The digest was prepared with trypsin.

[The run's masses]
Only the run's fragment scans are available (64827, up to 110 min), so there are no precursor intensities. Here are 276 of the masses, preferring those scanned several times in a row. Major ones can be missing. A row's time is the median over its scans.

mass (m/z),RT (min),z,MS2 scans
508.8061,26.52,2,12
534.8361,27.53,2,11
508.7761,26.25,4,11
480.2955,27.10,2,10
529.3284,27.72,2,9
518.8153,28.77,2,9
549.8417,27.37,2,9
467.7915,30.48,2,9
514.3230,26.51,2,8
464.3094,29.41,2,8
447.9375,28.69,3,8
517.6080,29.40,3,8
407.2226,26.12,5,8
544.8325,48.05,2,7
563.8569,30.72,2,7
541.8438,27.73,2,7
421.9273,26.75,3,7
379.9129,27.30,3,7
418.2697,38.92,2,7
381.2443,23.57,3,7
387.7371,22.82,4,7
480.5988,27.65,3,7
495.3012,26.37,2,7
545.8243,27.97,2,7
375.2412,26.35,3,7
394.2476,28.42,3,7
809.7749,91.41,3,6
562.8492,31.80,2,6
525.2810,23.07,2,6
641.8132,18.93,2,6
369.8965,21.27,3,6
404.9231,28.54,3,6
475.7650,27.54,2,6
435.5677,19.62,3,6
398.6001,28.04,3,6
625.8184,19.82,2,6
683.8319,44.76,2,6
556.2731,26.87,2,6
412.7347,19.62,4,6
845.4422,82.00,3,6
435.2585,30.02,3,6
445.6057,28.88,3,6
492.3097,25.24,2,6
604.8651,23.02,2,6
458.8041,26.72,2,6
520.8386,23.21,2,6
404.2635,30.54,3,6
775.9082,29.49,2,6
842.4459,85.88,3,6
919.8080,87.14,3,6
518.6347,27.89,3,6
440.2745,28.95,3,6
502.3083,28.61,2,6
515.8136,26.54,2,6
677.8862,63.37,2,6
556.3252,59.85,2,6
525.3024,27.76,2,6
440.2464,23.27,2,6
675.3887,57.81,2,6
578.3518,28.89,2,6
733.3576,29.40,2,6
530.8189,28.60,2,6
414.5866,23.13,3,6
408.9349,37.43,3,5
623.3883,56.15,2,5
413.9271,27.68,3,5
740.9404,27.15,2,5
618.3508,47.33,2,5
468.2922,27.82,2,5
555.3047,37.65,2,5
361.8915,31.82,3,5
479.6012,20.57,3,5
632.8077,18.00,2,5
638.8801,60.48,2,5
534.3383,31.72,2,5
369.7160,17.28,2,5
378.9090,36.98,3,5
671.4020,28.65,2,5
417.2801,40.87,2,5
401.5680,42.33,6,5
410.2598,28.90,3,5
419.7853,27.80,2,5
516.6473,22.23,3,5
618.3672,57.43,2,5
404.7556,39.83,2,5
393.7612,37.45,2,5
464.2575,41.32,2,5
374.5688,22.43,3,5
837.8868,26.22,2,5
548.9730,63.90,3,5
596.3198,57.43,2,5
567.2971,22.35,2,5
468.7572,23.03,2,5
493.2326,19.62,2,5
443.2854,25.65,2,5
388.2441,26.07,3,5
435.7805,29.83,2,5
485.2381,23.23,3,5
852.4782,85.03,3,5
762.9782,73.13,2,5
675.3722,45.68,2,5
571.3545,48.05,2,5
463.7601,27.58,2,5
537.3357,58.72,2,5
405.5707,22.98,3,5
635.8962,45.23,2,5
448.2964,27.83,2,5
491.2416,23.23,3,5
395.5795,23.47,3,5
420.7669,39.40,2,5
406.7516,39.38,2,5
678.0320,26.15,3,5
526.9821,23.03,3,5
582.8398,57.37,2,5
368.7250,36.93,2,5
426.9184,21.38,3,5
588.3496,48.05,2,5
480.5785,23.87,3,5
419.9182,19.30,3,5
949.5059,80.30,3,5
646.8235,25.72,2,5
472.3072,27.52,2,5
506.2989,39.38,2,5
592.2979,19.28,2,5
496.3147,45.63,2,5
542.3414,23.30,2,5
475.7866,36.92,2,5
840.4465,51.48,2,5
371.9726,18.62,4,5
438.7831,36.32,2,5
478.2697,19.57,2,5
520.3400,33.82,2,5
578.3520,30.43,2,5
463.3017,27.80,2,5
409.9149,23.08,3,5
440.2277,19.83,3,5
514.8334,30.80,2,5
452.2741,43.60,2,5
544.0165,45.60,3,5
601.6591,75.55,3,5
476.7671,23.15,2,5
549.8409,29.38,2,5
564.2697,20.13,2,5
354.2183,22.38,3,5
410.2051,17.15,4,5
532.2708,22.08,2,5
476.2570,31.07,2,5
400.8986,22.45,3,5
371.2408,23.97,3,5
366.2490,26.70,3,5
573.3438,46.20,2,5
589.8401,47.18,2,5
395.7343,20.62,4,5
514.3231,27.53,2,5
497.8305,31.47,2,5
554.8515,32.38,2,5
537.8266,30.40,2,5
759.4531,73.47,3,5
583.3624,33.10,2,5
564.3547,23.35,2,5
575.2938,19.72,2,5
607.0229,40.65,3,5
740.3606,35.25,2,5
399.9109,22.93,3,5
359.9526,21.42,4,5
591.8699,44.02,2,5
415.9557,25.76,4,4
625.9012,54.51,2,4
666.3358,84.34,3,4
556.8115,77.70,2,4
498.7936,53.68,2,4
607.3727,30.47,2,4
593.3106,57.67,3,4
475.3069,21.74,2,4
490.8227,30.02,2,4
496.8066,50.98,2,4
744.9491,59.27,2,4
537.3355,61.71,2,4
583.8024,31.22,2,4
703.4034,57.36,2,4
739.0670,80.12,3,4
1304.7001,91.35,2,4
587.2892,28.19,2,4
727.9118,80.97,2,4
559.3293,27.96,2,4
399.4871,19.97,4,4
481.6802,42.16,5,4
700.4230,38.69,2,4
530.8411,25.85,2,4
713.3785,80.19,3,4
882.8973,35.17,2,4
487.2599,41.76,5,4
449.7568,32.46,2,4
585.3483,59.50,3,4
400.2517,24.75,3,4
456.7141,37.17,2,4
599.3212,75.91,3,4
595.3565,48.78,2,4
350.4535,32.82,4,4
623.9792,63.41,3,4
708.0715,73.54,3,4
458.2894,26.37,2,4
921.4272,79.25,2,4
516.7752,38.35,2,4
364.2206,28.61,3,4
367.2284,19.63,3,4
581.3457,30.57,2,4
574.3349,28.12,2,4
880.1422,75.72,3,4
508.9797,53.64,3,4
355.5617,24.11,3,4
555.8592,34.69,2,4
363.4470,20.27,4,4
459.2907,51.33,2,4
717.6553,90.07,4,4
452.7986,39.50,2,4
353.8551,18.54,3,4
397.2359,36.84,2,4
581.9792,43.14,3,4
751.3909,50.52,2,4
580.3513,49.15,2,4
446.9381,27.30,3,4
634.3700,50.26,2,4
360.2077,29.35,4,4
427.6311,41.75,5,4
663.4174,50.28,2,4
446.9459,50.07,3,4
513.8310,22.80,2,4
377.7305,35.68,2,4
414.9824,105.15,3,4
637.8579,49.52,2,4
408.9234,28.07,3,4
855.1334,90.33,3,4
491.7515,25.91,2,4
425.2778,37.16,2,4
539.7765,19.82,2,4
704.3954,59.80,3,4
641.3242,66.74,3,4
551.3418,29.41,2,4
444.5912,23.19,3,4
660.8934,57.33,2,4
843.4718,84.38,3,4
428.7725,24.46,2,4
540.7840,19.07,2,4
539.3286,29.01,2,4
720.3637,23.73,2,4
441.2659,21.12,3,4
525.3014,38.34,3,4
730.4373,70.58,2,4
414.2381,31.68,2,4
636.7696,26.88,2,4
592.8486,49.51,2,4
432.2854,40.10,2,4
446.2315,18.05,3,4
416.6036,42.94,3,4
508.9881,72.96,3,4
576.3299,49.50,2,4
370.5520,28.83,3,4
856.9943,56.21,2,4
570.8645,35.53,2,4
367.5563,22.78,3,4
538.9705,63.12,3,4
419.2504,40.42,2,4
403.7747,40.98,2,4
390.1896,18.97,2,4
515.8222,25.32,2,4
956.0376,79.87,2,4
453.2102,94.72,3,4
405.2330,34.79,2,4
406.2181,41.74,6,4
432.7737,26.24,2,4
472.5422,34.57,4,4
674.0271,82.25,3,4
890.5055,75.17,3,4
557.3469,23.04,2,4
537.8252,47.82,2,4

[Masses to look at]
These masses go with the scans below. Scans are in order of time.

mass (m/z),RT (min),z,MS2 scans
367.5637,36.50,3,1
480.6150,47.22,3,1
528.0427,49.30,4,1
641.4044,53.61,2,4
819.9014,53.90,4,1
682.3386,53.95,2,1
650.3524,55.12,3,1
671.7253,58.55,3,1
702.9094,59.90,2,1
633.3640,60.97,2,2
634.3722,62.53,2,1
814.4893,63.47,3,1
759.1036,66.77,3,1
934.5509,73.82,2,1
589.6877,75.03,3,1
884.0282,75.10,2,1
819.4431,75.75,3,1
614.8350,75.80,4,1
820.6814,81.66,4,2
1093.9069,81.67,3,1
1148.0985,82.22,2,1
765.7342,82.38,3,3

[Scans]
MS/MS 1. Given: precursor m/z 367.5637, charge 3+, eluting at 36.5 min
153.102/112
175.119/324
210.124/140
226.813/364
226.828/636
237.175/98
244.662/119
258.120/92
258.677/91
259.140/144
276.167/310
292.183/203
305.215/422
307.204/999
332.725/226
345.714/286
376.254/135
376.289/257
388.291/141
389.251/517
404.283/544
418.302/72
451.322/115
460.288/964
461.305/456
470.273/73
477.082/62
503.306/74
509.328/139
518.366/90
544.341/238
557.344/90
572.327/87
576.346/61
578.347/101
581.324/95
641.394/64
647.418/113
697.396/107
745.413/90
Labelled peaks: 175.119 = y1; 259.140 = y2-NH3; 276.167 = y2; 305.215 = cleaved tag; 376.289 = a1; 389.251 = y3; 404.283 = b1; 460.288 = y4; 461.305 = b2; 544.341 = b3; 557.344 = y5; 641.394 = b4; 697.396 = y7
Top hit: [TMTpro]-VGT[Dehydrated]PAITR [0.90]

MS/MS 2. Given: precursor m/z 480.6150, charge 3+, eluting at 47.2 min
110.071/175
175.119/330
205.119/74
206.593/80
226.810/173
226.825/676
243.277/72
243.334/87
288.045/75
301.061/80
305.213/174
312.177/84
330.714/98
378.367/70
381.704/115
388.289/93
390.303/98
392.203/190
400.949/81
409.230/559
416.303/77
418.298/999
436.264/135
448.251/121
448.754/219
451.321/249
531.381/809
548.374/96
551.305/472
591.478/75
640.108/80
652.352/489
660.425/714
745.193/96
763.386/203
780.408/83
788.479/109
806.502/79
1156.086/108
Labelled peaks: 110.071 = imm. H; 175.119 = y1; 205.119 = y3++; 305.213 = cleaved tag; 312.177 = y2; 381.704 = y7-H2O++; 390.303 = a1; 392.203 = y3-NH3; 409.230 = y3; 418.298 = b1; 531.381 = b2; 551.305 = y5; 652.352 = y6; 660.425 = b3; 763.386 = y7-NH3; 780.408 = y7; 788.479 = b4
Top hit: [TMTpro]-LLEQTAAPHR [0.99]

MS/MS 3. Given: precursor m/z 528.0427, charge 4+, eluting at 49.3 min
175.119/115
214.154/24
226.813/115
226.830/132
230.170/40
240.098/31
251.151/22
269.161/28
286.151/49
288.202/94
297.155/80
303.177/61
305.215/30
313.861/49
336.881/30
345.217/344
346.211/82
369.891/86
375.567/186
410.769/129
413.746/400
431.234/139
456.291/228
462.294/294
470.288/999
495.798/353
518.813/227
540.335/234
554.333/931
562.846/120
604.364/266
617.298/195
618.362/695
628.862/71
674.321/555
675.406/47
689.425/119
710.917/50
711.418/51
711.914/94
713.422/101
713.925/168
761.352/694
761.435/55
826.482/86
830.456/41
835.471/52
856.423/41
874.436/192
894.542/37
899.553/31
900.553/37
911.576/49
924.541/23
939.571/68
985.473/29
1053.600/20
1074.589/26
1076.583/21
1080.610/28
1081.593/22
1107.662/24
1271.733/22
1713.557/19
Labelled peaks: 175.119 = y1; 251.151 = internal-HL; 286.151 = y2-NH3; 297.155 = internal-PAQ; 303.177 = y2; 305.215 = cleaved tag; 313.861 = b5+++; 345.217 = b3++; 346.211 = b6+++; 369.891 = b7+++; 413.746 = b4++; 431.234 = y3; 470.288 = b5++; 518.813 = b6++; 554.333 = b7++; 617.298 = y5; 618.362 = b8++; 674.321 = y6; 689.425 = b3; 761.352 = y7; 826.482 = b4; 856.423 = y8-H2O; 874.436 = y8; 911.576 = a5; 939.571 = b5; 985.473 = y9-NH3; 1107.662 = b7
Top hit: [TMTpro]-RLDHLPAQLSGGEQQR [0.99]

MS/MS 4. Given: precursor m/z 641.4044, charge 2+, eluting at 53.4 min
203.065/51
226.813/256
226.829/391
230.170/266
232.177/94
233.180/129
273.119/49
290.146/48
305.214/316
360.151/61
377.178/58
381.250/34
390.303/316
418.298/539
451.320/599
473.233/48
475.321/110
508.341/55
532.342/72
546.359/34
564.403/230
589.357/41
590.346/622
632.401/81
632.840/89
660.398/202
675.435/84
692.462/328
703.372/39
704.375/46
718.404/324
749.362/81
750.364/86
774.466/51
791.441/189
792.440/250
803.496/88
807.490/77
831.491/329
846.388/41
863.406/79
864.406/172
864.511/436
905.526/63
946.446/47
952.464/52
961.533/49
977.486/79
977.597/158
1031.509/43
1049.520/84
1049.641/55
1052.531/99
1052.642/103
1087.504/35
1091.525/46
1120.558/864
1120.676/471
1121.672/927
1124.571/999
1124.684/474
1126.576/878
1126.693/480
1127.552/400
Labelled peaks: nothing assigned
Top hit: no confident match

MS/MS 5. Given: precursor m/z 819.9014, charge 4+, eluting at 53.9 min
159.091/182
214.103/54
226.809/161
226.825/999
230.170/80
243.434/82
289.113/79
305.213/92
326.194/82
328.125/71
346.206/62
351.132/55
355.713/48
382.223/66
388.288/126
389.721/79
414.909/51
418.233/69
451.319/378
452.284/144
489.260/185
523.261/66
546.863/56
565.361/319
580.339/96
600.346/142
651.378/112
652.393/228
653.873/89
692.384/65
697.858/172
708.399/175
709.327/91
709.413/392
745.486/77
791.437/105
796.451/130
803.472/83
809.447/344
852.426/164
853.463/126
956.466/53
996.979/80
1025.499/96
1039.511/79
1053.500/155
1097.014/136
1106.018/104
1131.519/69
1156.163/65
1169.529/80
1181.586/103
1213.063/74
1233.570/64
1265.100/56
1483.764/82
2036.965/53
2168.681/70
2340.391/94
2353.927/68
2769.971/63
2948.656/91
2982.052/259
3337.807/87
Labelled peaks: 159.091 = imm. W; 289.113 = internal-GSGS; 305.213 = cleaved tag; 346.206 = y4-H2O++; 389.721 = y5-H2O++; 418.233 = y6-H2O++; 451.319 = y1; 452.284 = b1; 565.361 = y2; 580.339 = b2; 651.378 = b3; 652.393 = y3; 692.384 = y4-NH3; 697.858 = b10++; 708.399 = b4; 709.413 = y4; 791.437 = b5-H2O; 796.451 = y5; 809.447 = b5; 853.463 = y6; 1097.014 = y22-NH3++; 1131.519 = b21-NH3++; 1181.586 = b8
Top hit: [TMTpro]-FQAGTWAN[Deamidated]GRPPNGSGSGGSSGSGSGSNK[TMTpro] isolated at M+1 [0.90]

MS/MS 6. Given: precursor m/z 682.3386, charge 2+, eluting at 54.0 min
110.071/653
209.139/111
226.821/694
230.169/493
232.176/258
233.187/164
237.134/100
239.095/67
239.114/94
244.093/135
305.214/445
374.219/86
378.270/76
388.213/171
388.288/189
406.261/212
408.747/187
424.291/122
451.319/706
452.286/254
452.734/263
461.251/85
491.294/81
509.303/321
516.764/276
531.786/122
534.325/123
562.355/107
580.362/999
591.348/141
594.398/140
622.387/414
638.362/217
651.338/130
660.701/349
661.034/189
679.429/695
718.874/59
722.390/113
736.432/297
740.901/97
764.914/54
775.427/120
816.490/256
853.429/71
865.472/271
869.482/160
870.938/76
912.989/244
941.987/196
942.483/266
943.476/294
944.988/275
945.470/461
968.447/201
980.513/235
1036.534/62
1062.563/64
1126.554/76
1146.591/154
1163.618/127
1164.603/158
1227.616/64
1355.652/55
Labelled peaks: nothing assigned
Top hit: unidentified
Seems to contain ions of: [TMTpro]-FGINENM[Oxidation]THVEK[TMTpro] (3+), giving 451.319 = y1; 509.303 = b2; 580.362 = y2; 622.387 = b3; 679.429 = y3; 736.432 = b4; 816.490 = y4; 865.472 = b5; 1126.554 = b7

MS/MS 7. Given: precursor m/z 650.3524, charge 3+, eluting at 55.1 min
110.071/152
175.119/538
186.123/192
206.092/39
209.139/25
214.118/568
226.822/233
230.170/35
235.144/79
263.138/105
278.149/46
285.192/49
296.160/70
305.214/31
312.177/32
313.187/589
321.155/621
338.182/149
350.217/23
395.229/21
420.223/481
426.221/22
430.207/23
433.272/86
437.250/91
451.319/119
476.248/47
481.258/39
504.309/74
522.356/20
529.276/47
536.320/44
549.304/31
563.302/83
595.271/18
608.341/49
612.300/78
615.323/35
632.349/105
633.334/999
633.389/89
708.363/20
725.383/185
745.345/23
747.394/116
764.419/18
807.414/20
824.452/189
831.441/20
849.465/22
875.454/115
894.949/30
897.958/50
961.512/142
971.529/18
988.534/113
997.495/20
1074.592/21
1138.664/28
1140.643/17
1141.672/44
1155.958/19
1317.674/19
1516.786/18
Labelled peaks: 110.071 = imm. H; 175.119 = y1; 305.214 = cleaved tag; 312.177 = y2; 350.217 = internal-LHV; 426.221 = y3; 433.272 = b1; 481.258 = y7++; 504.309 = b2; 563.302 = b7++; 595.271 = y4-NH3; 612.300 = y4; 708.363 = y5-NH3; 725.383 = y5; 747.394 = b4; 824.452 = y6; 875.454 = b5; 961.512 = y7; 988.534 = b6; 1074.592 = y8; 1317.674 = y10; 1516.786 = y12
Top hit: [TMTpro]-QAQDQLHVLWNHR [0.99]

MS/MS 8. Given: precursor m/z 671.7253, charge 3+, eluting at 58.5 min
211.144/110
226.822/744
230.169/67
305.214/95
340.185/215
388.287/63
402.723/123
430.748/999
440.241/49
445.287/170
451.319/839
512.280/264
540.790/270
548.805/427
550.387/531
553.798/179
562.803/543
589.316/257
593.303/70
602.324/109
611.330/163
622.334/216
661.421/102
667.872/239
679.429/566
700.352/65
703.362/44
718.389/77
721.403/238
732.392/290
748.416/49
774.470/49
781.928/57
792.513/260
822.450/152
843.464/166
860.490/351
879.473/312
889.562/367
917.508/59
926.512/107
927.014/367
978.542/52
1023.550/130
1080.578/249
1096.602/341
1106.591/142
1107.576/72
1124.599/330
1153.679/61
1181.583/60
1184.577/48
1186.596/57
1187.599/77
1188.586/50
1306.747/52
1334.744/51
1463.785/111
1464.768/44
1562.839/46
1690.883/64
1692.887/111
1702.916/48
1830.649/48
Labelled peaks: 211.144 = internal-PL; 305.214 = cleaved tag; 340.185 = internal-PLE; 430.748 = b6++; 445.287 = y5++; 451.319 = y1; 512.280 = b7++; 550.387 = y2; 553.798 = b8-H2O++; 562.803 = b8++; 602.324 = b9-H2O++; 611.330 = b9++; 661.421 = y3-H2O; 667.872 = b10++; 679.429 = y3; 718.389 = y11-H2O++; 732.392 = b11++; 781.928 = b12++; 792.513 = y4; 843.464 = b6-NH3; 860.490 = b6; 889.562 = y5; 1023.550 = b7; 1096.602 = a8; 1106.591 = b8-H2O; 1107.576 = b8-NH3; 1124.599 = b8; 1153.679 = y7; 1306.747 = a10; 1334.744 = b10; 1463.785 = b11; 1562.839 = b12
Top hit: [TMTpro]-RVAGGDYTPLEVK[TMTpro] [0.99]

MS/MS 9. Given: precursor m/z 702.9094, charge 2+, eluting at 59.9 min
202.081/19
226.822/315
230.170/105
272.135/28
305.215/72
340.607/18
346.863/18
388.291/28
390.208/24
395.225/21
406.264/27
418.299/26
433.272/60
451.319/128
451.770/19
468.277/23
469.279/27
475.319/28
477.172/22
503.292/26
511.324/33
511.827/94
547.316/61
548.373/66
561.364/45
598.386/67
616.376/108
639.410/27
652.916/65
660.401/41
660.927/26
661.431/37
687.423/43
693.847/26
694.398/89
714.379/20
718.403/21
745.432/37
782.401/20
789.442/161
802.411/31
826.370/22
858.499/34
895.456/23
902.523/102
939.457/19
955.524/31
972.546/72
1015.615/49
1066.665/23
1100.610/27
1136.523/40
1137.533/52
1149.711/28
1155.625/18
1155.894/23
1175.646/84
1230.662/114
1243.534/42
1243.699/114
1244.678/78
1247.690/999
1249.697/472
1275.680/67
Labelled peaks: 272.135 = y2-NH3; 305.215 = cleaved tag; 390.208 = y3; 433.272 = b1; 503.292 = y4; 547.316 = b2; 616.376 = y5; 660.401 = b3; 694.398 = parent-NH3++; 789.442 = b4; 858.499 = y7; 902.523 = b5; 955.524 = y8-NH3; 972.546 = y8; 1015.615 = b6
Top hit: [TMTpro]-QNLELLTNR [0.99]

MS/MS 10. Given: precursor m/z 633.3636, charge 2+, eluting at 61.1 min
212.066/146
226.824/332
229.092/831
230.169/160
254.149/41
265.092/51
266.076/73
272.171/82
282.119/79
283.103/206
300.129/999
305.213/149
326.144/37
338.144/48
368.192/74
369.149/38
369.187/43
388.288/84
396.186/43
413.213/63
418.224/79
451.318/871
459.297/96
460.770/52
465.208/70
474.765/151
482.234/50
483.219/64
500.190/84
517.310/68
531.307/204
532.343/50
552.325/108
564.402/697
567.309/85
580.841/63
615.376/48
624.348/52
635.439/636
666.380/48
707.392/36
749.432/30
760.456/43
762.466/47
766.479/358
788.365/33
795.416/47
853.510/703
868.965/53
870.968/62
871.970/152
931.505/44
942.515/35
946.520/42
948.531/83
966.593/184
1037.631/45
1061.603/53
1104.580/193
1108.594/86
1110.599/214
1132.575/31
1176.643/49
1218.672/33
Labelled peaks: 212.066 = b2-NH3; 229.092 = b2; 282.119 = b3-H2O; 283.103 = b3-NH3; 300.129 = b3; 305.213 = cleaved tag; 396.186 = b4-NH3; 413.213 = b4; 451.318 = y1; 482.234 = b5-H2O; 483.219 = b5-NH3; 564.402 = y2; 635.439 = y3; 766.479 = y4; 853.510 = y5; 966.593 = y6; 1037.631 = y7
Top hit: NNALSMALK[TMTpro] [0.99]

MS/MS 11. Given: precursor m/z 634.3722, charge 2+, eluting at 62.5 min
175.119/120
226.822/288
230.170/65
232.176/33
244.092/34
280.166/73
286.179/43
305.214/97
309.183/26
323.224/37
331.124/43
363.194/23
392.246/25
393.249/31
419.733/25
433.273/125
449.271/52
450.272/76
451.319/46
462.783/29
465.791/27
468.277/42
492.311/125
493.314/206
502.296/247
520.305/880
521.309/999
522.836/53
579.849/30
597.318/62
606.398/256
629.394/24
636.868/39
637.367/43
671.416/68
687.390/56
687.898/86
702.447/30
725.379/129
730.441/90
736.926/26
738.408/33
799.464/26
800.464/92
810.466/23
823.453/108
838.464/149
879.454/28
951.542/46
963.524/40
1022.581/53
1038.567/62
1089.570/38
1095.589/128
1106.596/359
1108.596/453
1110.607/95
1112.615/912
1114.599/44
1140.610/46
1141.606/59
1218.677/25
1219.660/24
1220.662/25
Labelled peaks: 175.119 = y1; 305.214 = cleaved tag; 468.277 = b1; 597.318 = b2; 671.416 = y6; 725.379 = b3; 800.464 = y7; 810.466 = a4; 838.464 = b4; 951.542 = b5; 1022.581 = b6
Top hit: [TMTpro]-YEQLLAAR [0.90]

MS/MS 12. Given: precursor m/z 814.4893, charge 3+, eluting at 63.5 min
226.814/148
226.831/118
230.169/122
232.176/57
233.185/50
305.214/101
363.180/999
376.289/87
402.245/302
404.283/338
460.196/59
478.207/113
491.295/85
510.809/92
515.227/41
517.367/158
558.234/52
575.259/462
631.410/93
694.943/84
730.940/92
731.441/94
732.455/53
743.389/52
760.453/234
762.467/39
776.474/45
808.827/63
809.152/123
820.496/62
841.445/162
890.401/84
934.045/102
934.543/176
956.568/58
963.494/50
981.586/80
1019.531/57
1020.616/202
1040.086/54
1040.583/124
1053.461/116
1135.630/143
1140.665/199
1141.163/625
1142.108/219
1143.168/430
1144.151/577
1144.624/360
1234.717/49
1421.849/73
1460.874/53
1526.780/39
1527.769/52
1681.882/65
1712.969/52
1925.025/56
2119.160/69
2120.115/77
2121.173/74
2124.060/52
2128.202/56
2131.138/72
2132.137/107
Labelled peaks: 305.214 = cleaved tag; 402.245 = y3; 491.295 = b3++; 510.809 = y6++; 730.940 = y10++; 731.441 = y10++ isotope; 981.586 = b3; 1020.616 = y6; 1135.630 = y7; 1234.717 = y8; 1421.849 = b7; 1460.874 = y10
Top hit: [TMTpro]-K[TMTpro]EDLLVDK[TMTpro]ADLNR [0.90]

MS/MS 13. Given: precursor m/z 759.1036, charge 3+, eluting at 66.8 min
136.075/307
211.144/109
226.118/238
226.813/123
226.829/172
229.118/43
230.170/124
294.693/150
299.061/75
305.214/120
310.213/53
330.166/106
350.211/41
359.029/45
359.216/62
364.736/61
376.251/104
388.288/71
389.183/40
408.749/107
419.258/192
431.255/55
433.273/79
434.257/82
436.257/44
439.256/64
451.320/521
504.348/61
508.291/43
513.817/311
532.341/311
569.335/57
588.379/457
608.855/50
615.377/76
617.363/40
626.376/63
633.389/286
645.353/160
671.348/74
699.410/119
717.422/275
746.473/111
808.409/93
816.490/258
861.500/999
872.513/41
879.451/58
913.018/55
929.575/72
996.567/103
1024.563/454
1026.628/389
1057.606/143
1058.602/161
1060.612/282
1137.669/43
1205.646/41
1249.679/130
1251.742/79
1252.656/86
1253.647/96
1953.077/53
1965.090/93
Labelled peaks: 136.075 = imm. Y; 211.144 = internal-PI; 226.118 = internal-PQ; 229.118 = internal-LD; 294.693 = y2++; 305.214 = cleaved tag; 310.213 = internal-PIV; 330.166 = internal-TLD; 350.211 = y3-H2O++; 359.216 = y3++; 376.251 = b1; 389.183 = internal-YPQ; 408.749 = y4++; 433.273 = b2; 436.257 = internal-PQPI; 439.256 = internal-PIVE; 451.320 = y1; 504.348 = a3; 513.817 = y6++; 532.341 = b3; 569.335 = y7-NH3++; 588.379 = y2; 615.377 = b4-H2O; 617.363 = y8-H2O++; 626.376 = y8++; 633.389 = b4; 699.410 = y3-H2O; 717.422 = y3; 746.473 = b5; 816.490 = y4; 861.500 = b6; 913.018 = y13-H2O++; 929.575 = y5; 996.567 = a7; 1024.563 = b7; 1026.628 = y6; 1137.669 = y7-NH3; 1249.679 = b9; 1251.742 = y8
Top hit: [TMTpro]-AGVTLDYPQPIVEHK[TMTpro] [0.99]

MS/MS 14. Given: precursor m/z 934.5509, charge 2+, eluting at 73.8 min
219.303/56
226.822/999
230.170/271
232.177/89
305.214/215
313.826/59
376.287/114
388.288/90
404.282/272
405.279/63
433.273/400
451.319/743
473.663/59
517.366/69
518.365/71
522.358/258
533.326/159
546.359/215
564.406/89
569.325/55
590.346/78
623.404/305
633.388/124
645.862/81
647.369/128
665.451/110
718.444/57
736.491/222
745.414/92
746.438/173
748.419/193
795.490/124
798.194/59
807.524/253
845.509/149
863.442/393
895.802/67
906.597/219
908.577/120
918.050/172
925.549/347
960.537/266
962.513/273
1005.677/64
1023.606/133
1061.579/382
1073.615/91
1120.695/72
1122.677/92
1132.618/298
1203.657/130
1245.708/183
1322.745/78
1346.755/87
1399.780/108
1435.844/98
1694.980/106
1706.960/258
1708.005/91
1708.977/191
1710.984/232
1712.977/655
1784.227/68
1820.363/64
Labelled peaks: 305.214 = cleaved tag; 405.279 = a1; 433.273 = b1; 451.319 = y1; 518.365 = a2; 522.358 = y2; 546.359 = b2; 623.404 = y3; 633.388 = b3; 736.491 = y4; 748.419 = b4; 807.524 = y5; 863.442 = b5; 906.597 = y6; 925.549 = parent-H2O++; 962.513 = b6; 1005.677 = y7; 1061.579 = b7; 1120.695 = y8; 1132.618 = b8; 1245.708 = b9; 1322.745 = y10; 1346.755 = b10; 1399.780 = b11-H2O; 1435.844 = y11
Top hit: [TMTpro]-QISDDVVALTAK[TMTpro] [0.99]

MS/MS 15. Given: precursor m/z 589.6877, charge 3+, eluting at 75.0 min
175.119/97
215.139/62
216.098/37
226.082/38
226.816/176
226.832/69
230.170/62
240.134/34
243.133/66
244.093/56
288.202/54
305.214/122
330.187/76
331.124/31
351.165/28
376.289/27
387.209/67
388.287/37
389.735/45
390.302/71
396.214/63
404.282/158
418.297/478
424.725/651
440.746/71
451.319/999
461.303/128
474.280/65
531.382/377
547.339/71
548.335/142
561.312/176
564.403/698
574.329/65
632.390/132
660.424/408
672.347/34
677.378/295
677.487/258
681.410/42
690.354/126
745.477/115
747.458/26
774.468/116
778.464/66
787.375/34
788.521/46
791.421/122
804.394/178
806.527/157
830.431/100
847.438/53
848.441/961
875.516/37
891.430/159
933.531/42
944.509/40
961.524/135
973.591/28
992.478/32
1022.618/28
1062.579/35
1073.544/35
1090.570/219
Labelled peaks: 215.139 = internal-LE-CO; 216.098 = internal-EN-CO; 226.082 = internal-EN-H2O; 243.133 = internal-LE; 244.093 = internal-EN; 305.214 = cleaved tag; 331.124 = internal-SEN; 376.289 = a1; 404.282 = b1; 451.319 = y1; 461.303 = b2; 548.335 = b3; 564.403 = y2; 677.378 = b4; 677.487 = y3; 788.521 = y4-H2O; 791.421 = b5; 806.527 = y4; 830.431 = b6-H2O; 848.441 = b6; 933.531 = a7; 961.524 = b7; 1062.579 = a8; 1073.544 = b8-NH3; 1090.570 = b8
Top hit: [TMTpro]-VGSENGLELLK[TMTpro] [0.99]
Probable second peptide in the scan: [TMTpro]-LLENTSNESWLR (3+), giving 175.119 = y1; 288.202 = y2; 474.280 = y3; 531.382 = b2; 561.312 = y4; 660.424 = b3; 690.354 = y5; 774.468 = b4; 804.394 = y6; 875.516 = b5; 891.430 = y7; 992.478 = y8

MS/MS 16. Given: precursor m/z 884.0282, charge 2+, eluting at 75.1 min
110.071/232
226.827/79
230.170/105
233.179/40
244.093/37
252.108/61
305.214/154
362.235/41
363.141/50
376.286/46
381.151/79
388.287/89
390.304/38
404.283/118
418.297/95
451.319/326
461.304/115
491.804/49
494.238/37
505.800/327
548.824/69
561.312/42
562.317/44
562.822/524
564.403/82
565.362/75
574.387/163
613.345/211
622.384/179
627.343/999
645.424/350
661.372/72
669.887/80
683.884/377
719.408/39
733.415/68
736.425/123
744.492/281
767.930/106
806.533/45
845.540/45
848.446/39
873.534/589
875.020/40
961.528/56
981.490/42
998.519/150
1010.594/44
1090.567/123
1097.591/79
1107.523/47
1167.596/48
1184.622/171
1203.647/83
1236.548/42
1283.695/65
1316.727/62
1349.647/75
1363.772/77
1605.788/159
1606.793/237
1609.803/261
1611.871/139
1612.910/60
Same neutral mass as scan 15, in a different charge state and at about the same time. The peaks in common include that scan's b1, b2, b6, b7, b8, y1, y2 and y4.
Labelled peaks: 305.214 = cleaved tag; 376.286 = a1; 404.283 = b1; 451.319 = y1; 461.304 = b2; 564.403 = y2; 806.533 = y4; 848.446 = b6; 875.020 = parent-H2O++; 961.528 = b7; 1090.567 = b8; 1203.647 = b9; 1316.727 = b10; 1363.772 = y10
Top hit: [TMTpro]-VGSENGLELLK[TMTpro] [0.90]
Probable second peptide in the scan: [TMTpro]-GVLAVEHNELVSVDFNGNK[TMTpro] (3+), giving 565.362 = y2; 574.387 = b3; 622.384 = y3; 645.424 = b4; 736.425 = y4; 744.492 = b5; 873.534 = b6; 998.519 = y6; 1010.594 = b7; 1097.591 = y7; 1184.622 = y8; 1283.695 = y9

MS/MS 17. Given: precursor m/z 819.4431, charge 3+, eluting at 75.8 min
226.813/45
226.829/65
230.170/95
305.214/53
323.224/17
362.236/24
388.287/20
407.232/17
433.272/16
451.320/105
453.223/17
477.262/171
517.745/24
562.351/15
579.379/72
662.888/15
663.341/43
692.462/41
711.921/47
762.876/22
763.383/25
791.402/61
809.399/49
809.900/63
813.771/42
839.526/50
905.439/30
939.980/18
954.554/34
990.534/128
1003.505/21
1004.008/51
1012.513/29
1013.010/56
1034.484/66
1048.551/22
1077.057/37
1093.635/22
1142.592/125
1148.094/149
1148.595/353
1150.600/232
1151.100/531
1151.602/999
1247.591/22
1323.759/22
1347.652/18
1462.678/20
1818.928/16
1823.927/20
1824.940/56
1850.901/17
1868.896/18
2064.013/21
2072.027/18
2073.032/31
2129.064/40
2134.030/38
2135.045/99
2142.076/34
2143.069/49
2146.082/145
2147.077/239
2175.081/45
Labelled peaks: 305.214 = cleaved tag; 362.236 = b1; 451.320 = y1; 477.262 = b2; 562.351 = y2-NH3; 579.379 = y2; 663.341 = b3; 692.462 = y3; 711.921 = y9++; 791.402 = b4; 809.399 = b11++; 809.900 = b11++ isotope; 813.771 = parent-NH3+++; 839.526 = y4; 905.439 = b5; 954.554 = y5; 990.534 = y13++; 1003.505 = b14++; 1004.008 = b14++ isotope; 1034.484 = b6; 1093.635 = y6-NH3; 1247.591 = b8; 1323.759 = y8
Top hit: [TMTpro]-GDWQNEVNVRDFIQK[TMTpro] [0.99]

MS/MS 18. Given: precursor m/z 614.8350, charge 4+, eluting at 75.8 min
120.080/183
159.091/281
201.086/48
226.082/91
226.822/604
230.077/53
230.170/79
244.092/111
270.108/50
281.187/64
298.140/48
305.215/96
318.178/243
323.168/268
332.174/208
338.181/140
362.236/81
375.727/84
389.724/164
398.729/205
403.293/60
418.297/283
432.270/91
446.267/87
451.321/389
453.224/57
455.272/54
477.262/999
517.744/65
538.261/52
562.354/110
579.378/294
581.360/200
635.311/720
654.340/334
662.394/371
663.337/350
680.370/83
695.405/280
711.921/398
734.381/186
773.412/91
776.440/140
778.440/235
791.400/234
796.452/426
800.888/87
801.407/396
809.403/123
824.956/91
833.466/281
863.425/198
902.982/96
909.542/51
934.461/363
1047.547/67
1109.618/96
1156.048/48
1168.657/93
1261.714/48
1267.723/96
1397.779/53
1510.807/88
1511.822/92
The same neutral mass as scan 17, at another charge and at about the same time. Shared peaks include scan 17's b1, b2, b3, b4, b11++, y1, y2 and y9++.
Labelled peaks: 120.080 = imm. F; 159.091 = imm. W; 305.215 = cleaved tag; 362.236 = b1; 451.321 = y1; 477.262 = b2; 562.354 = y2-NH3; 579.378 = y2; 662.394 = y8++; 663.337 = b3; 711.921 = y9++; 776.440 = y10++; 791.400 = b4; 800.888 = b11-NH3++; 809.403 = b11++; 824.956 = y11-NH3++; 833.466 = y11++
Top hit: [TMTpro]-GDWQNEVNVRDFIQK[TMTpro] [0.99]
Probable second peptide in the scan: [TMTpro]-IYNTLAEVPAEYR (3+), giving 338.181 = y2; 538.261 = y4; 581.360 = b2; 635.311 = y5; 695.405 = b3; 734.381 = y6; 796.452 = b4; 863.425 = y7; 909.542 = b5; 934.461 = y8; 1047.547 = y9; 1109.618 = b7

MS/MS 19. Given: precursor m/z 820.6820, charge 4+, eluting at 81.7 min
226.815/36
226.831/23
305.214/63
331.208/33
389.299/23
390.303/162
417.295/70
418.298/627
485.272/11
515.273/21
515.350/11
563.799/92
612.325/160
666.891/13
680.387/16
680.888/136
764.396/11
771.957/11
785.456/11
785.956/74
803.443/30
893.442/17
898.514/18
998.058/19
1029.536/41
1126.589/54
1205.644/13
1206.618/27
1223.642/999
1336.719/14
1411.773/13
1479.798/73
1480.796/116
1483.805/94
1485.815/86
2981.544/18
Labelled peaks: 305.214 = cleaved tag; 680.888 = b7++; 785.956 = b9++; 898.514 = b11++; 998.058 = b14++
Top hit: [TMTpro]-ASNSTYK[TMTpro]PLPQAGAFGEEVIVNSEY [0.60]; or something unlisted [0.40]
Probable second peptide in the scan: [TMTpro]-IPPPEMLVEGVR (2+), giving 331.208 = y3; 515.350 = b2; 803.443 = y7; 1029.536 = y9; 1126.589 = y10; 1223.642 = y11

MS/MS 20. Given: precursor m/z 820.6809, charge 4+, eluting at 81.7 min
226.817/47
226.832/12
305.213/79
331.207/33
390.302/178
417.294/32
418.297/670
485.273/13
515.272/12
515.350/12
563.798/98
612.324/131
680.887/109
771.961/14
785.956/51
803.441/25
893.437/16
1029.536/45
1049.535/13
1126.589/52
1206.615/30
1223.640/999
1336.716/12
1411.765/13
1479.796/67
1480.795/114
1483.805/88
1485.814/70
Labelled peaks: 305.213 = cleaved tag; 680.887 = b7++; 785.956 = b9++
Top hit: [TMTpro]-ASNSTYK[TMTpro]PLPQAGAFGEEVIVNSEY [0.60]; or something unlisted [0.40]
Probable second peptide in the scan: [TMTpro]-IPPPEMLVEGVR (2+), giving 331.207 = y3; 515.350 = b2; 803.441 = y7; 1029.536 = y9; 1126.589 = y10; 1223.640 = y11

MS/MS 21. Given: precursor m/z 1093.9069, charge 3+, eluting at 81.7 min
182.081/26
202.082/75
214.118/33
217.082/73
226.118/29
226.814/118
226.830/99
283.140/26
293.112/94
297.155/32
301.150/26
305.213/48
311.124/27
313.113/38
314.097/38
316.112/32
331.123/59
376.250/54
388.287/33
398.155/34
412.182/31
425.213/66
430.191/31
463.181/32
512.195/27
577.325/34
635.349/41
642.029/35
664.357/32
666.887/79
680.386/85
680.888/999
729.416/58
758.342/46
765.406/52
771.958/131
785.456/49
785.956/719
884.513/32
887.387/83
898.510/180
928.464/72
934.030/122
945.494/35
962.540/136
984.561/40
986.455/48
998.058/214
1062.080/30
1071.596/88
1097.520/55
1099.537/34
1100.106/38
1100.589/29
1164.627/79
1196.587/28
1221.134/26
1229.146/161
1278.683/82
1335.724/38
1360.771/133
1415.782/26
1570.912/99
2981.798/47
Labelled peaks: 182.081 = y1; 202.082 = internal-SN; 214.118 = internal-VN; 217.082 = internal-SE; 226.118 = internal-PQ; 283.140 = internal-VNS-H2O; 293.112 = y2-H2O; 297.155 = internal-PQA; 301.150 = internal-VNS; 305.213 = cleaved tag; 311.124 = y2; 313.113 = internal-NSE-H2O; 316.112 = internal-GEE; 331.123 = internal-NSE; 376.250 = b1; 398.155 = y3; 425.213 = internal-PQAGA; 430.191 = internal-VNSE; 463.181 = internal-FGEE; 512.195 = y4; 577.325 = b3; 664.357 = b4; 680.888 = b7++; 729.416 = b8++; 765.406 = b5; 785.956 = b9++; 898.510 = b11++; 928.464 = b6; 934.030 = b12++; 962.540 = b13++; 998.058 = b14++; 1071.596 = b15++; 1100.106 = b16++; 1164.627 = b17++; 1229.146 = b18++; 1278.683 = b19++; 1360.771 = b7; 1570.912 = b9
Top hit: [TMTpro]-ASNSTYK[TMTpro]PLPQAGAFGEEVIVNSEY [0.99]

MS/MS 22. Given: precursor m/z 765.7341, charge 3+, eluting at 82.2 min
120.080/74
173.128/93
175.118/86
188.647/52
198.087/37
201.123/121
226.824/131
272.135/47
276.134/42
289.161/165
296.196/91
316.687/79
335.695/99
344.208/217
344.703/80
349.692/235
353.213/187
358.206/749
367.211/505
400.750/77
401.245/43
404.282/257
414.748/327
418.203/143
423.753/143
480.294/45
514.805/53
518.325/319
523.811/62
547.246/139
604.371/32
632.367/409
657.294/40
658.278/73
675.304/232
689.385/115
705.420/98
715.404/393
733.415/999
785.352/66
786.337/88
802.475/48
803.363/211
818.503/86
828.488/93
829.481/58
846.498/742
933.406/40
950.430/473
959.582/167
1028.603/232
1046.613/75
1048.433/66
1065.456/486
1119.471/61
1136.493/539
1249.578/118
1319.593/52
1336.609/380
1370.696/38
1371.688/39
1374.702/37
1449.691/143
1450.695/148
Labelled peaks: 120.080 = imm. F; 173.128 = internal-IS-CO; 175.118 = y1; 201.123 = internal-IS; 272.135 = y2-NH3; 276.134 = internal-FQ; 289.161 = y2; 404.282 = b1; 418.203 = y3; 518.325 = b2; 547.246 = y4; 604.371 = a3; 632.367 = b3; 657.294 = y5-H2O; 658.278 = y5-NH3; 675.304 = y5; 705.420 = a4; 715.404 = b4-H2O; 733.415 = b4; 785.352 = y6-H2O; 786.337 = y6-NH3; 803.363 = y6; 818.503 = a5; 828.488 = b5-H2O; 846.498 = b5; 933.406 = y7-NH3; 950.430 = y7; 959.582 = b6; 1028.603 = b7-H2O; 1046.613 = b7; 1048.433 = y8-NH3; 1065.456 = y8; 1119.471 = y9-NH3; 1136.493 = y9; 1249.578 = y10; 1319.593 = y11-NH3; 1336.609 = y11; 1449.691 = y12; 1450.695 = y12 isotope
Top hit: [TMTpro]-VNNTLISLADFQQEENR [0.99]

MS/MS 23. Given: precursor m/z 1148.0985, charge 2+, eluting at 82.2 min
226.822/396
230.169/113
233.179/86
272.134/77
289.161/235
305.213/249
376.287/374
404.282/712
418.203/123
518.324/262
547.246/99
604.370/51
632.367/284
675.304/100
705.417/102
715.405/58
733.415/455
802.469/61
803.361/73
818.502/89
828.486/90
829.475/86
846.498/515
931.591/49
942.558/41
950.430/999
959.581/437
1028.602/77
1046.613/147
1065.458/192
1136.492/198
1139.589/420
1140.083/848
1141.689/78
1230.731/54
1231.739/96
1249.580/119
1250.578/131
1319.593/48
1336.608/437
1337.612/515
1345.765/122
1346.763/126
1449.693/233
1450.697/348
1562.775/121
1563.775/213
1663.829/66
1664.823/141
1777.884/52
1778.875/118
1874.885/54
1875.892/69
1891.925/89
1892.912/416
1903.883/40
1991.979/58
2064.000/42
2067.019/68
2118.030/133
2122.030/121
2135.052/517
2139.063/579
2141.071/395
The same neutral mass as scan 22, in a different charge state and at about the same time. Recurring here: that scan's y5, y6, y7, y8, y9, y10, y11 and y12.
Labelled peaks: 272.134 = y2-NH3; 289.161 = y2; 305.213 = cleaved tag; 376.287 = a1; 404.282 = b1; 418.203 = y3; 518.324 = b2; 547.246 = y4; 604.370 = a3; 632.367 = b3; 675.304 = y5; 705.417 = a4; 715.405 = b4-H2O; 733.415 = b4; 803.361 = y6; 818.502 = a5; 828.486 = b5-H2O; 829.475 = b5-NH3; 846.498 = b5; 931.591 = a6; 942.558 = b6-NH3; 950.430 = y7; 959.581 = b6; 1028.602 = b7-H2O; 1046.613 = b7; 1065.458 = y8; 1136.492 = y9; 1139.589 = parent-NH3++; 1140.083 = parent-NH3++ isotope; 1141.689 = b8-H2O; 1230.731 = b9; 1249.580 = y10; 1250.578 = y10 isotope; 1319.593 = y11-NH3; 1336.608 = y11; 1337.612 = y11 isotope; 1345.765 = b10; 1346.763 = b10 isotope; 1449.693 = y12; 1450.697 = y12 isotope; 1562.775 = y13; 1563.775 = y13 isotope; 1663.829 = y14; 1874.885 = y16-NH3; 1875.892 = y16-NH3 isotope; 1891.925 = y16
Top hit: [TMTpro]-VNNTLISLADFQQEENR [0.99]

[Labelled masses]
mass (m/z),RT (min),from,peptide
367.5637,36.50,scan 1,[TMTpro]-VGT[Dehydrated]PAITR
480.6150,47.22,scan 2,[TMTpro]-LLEQTAAPHR
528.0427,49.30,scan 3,[TMTpro]-RLDHLPAQLSGGEQQR
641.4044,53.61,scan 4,unlabelled
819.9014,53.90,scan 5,[TMTpro]-FQAGTWAN[Deamidated]GRPPNGSGSGGSSGSGSGSNK[TMTpro] isolated at M+1
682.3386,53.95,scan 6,unlabelled
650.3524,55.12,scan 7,[TMTpro]-QAQDQLHVLWNHR
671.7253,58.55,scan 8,[TMTpro]-RVAGGDYTPLEVK[TMTpro]
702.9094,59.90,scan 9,[TMTpro]-QNLELLTNR
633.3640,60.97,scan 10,NNALSMALK[TMTpro]
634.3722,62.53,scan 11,[TMTpro]-YEQLLAAR
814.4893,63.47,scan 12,[TMTpro]-K[TMTpro]EDLLVDK[TMTpro]ADLNR
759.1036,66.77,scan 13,[TMTpro]-AGVTLDYPQPIVEHK[TMTpro]
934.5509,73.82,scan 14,[TMTpro]-QISDDVVALTAK[TMTpro]
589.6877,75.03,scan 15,[TMTpro]-VGSENGLELLK[TMTpro]
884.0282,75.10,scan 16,[TMTpro]-VGSENGLELLK[TMTpro]
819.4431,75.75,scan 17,[TMTpro]-GDWQNEVNVRDFIQK[TMTpro]
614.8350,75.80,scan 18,[TMTpro]-GDWQNEVNVRDFIQK[TMTpro]
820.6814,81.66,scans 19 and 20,[TMTpro]-ASNSTYK[TMTpro]PLPQAGAFGEEVIVNSEY (uncertain)
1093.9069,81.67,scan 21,[TMTpro]-ASNSTYK[TMTpro]PLPQAGAFGEEVIVNSEY
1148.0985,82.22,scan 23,[TMTpro]-VNNTLISLADFQQEENR
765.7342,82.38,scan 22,[TMTpro]-VNNTLISLADFQQEENR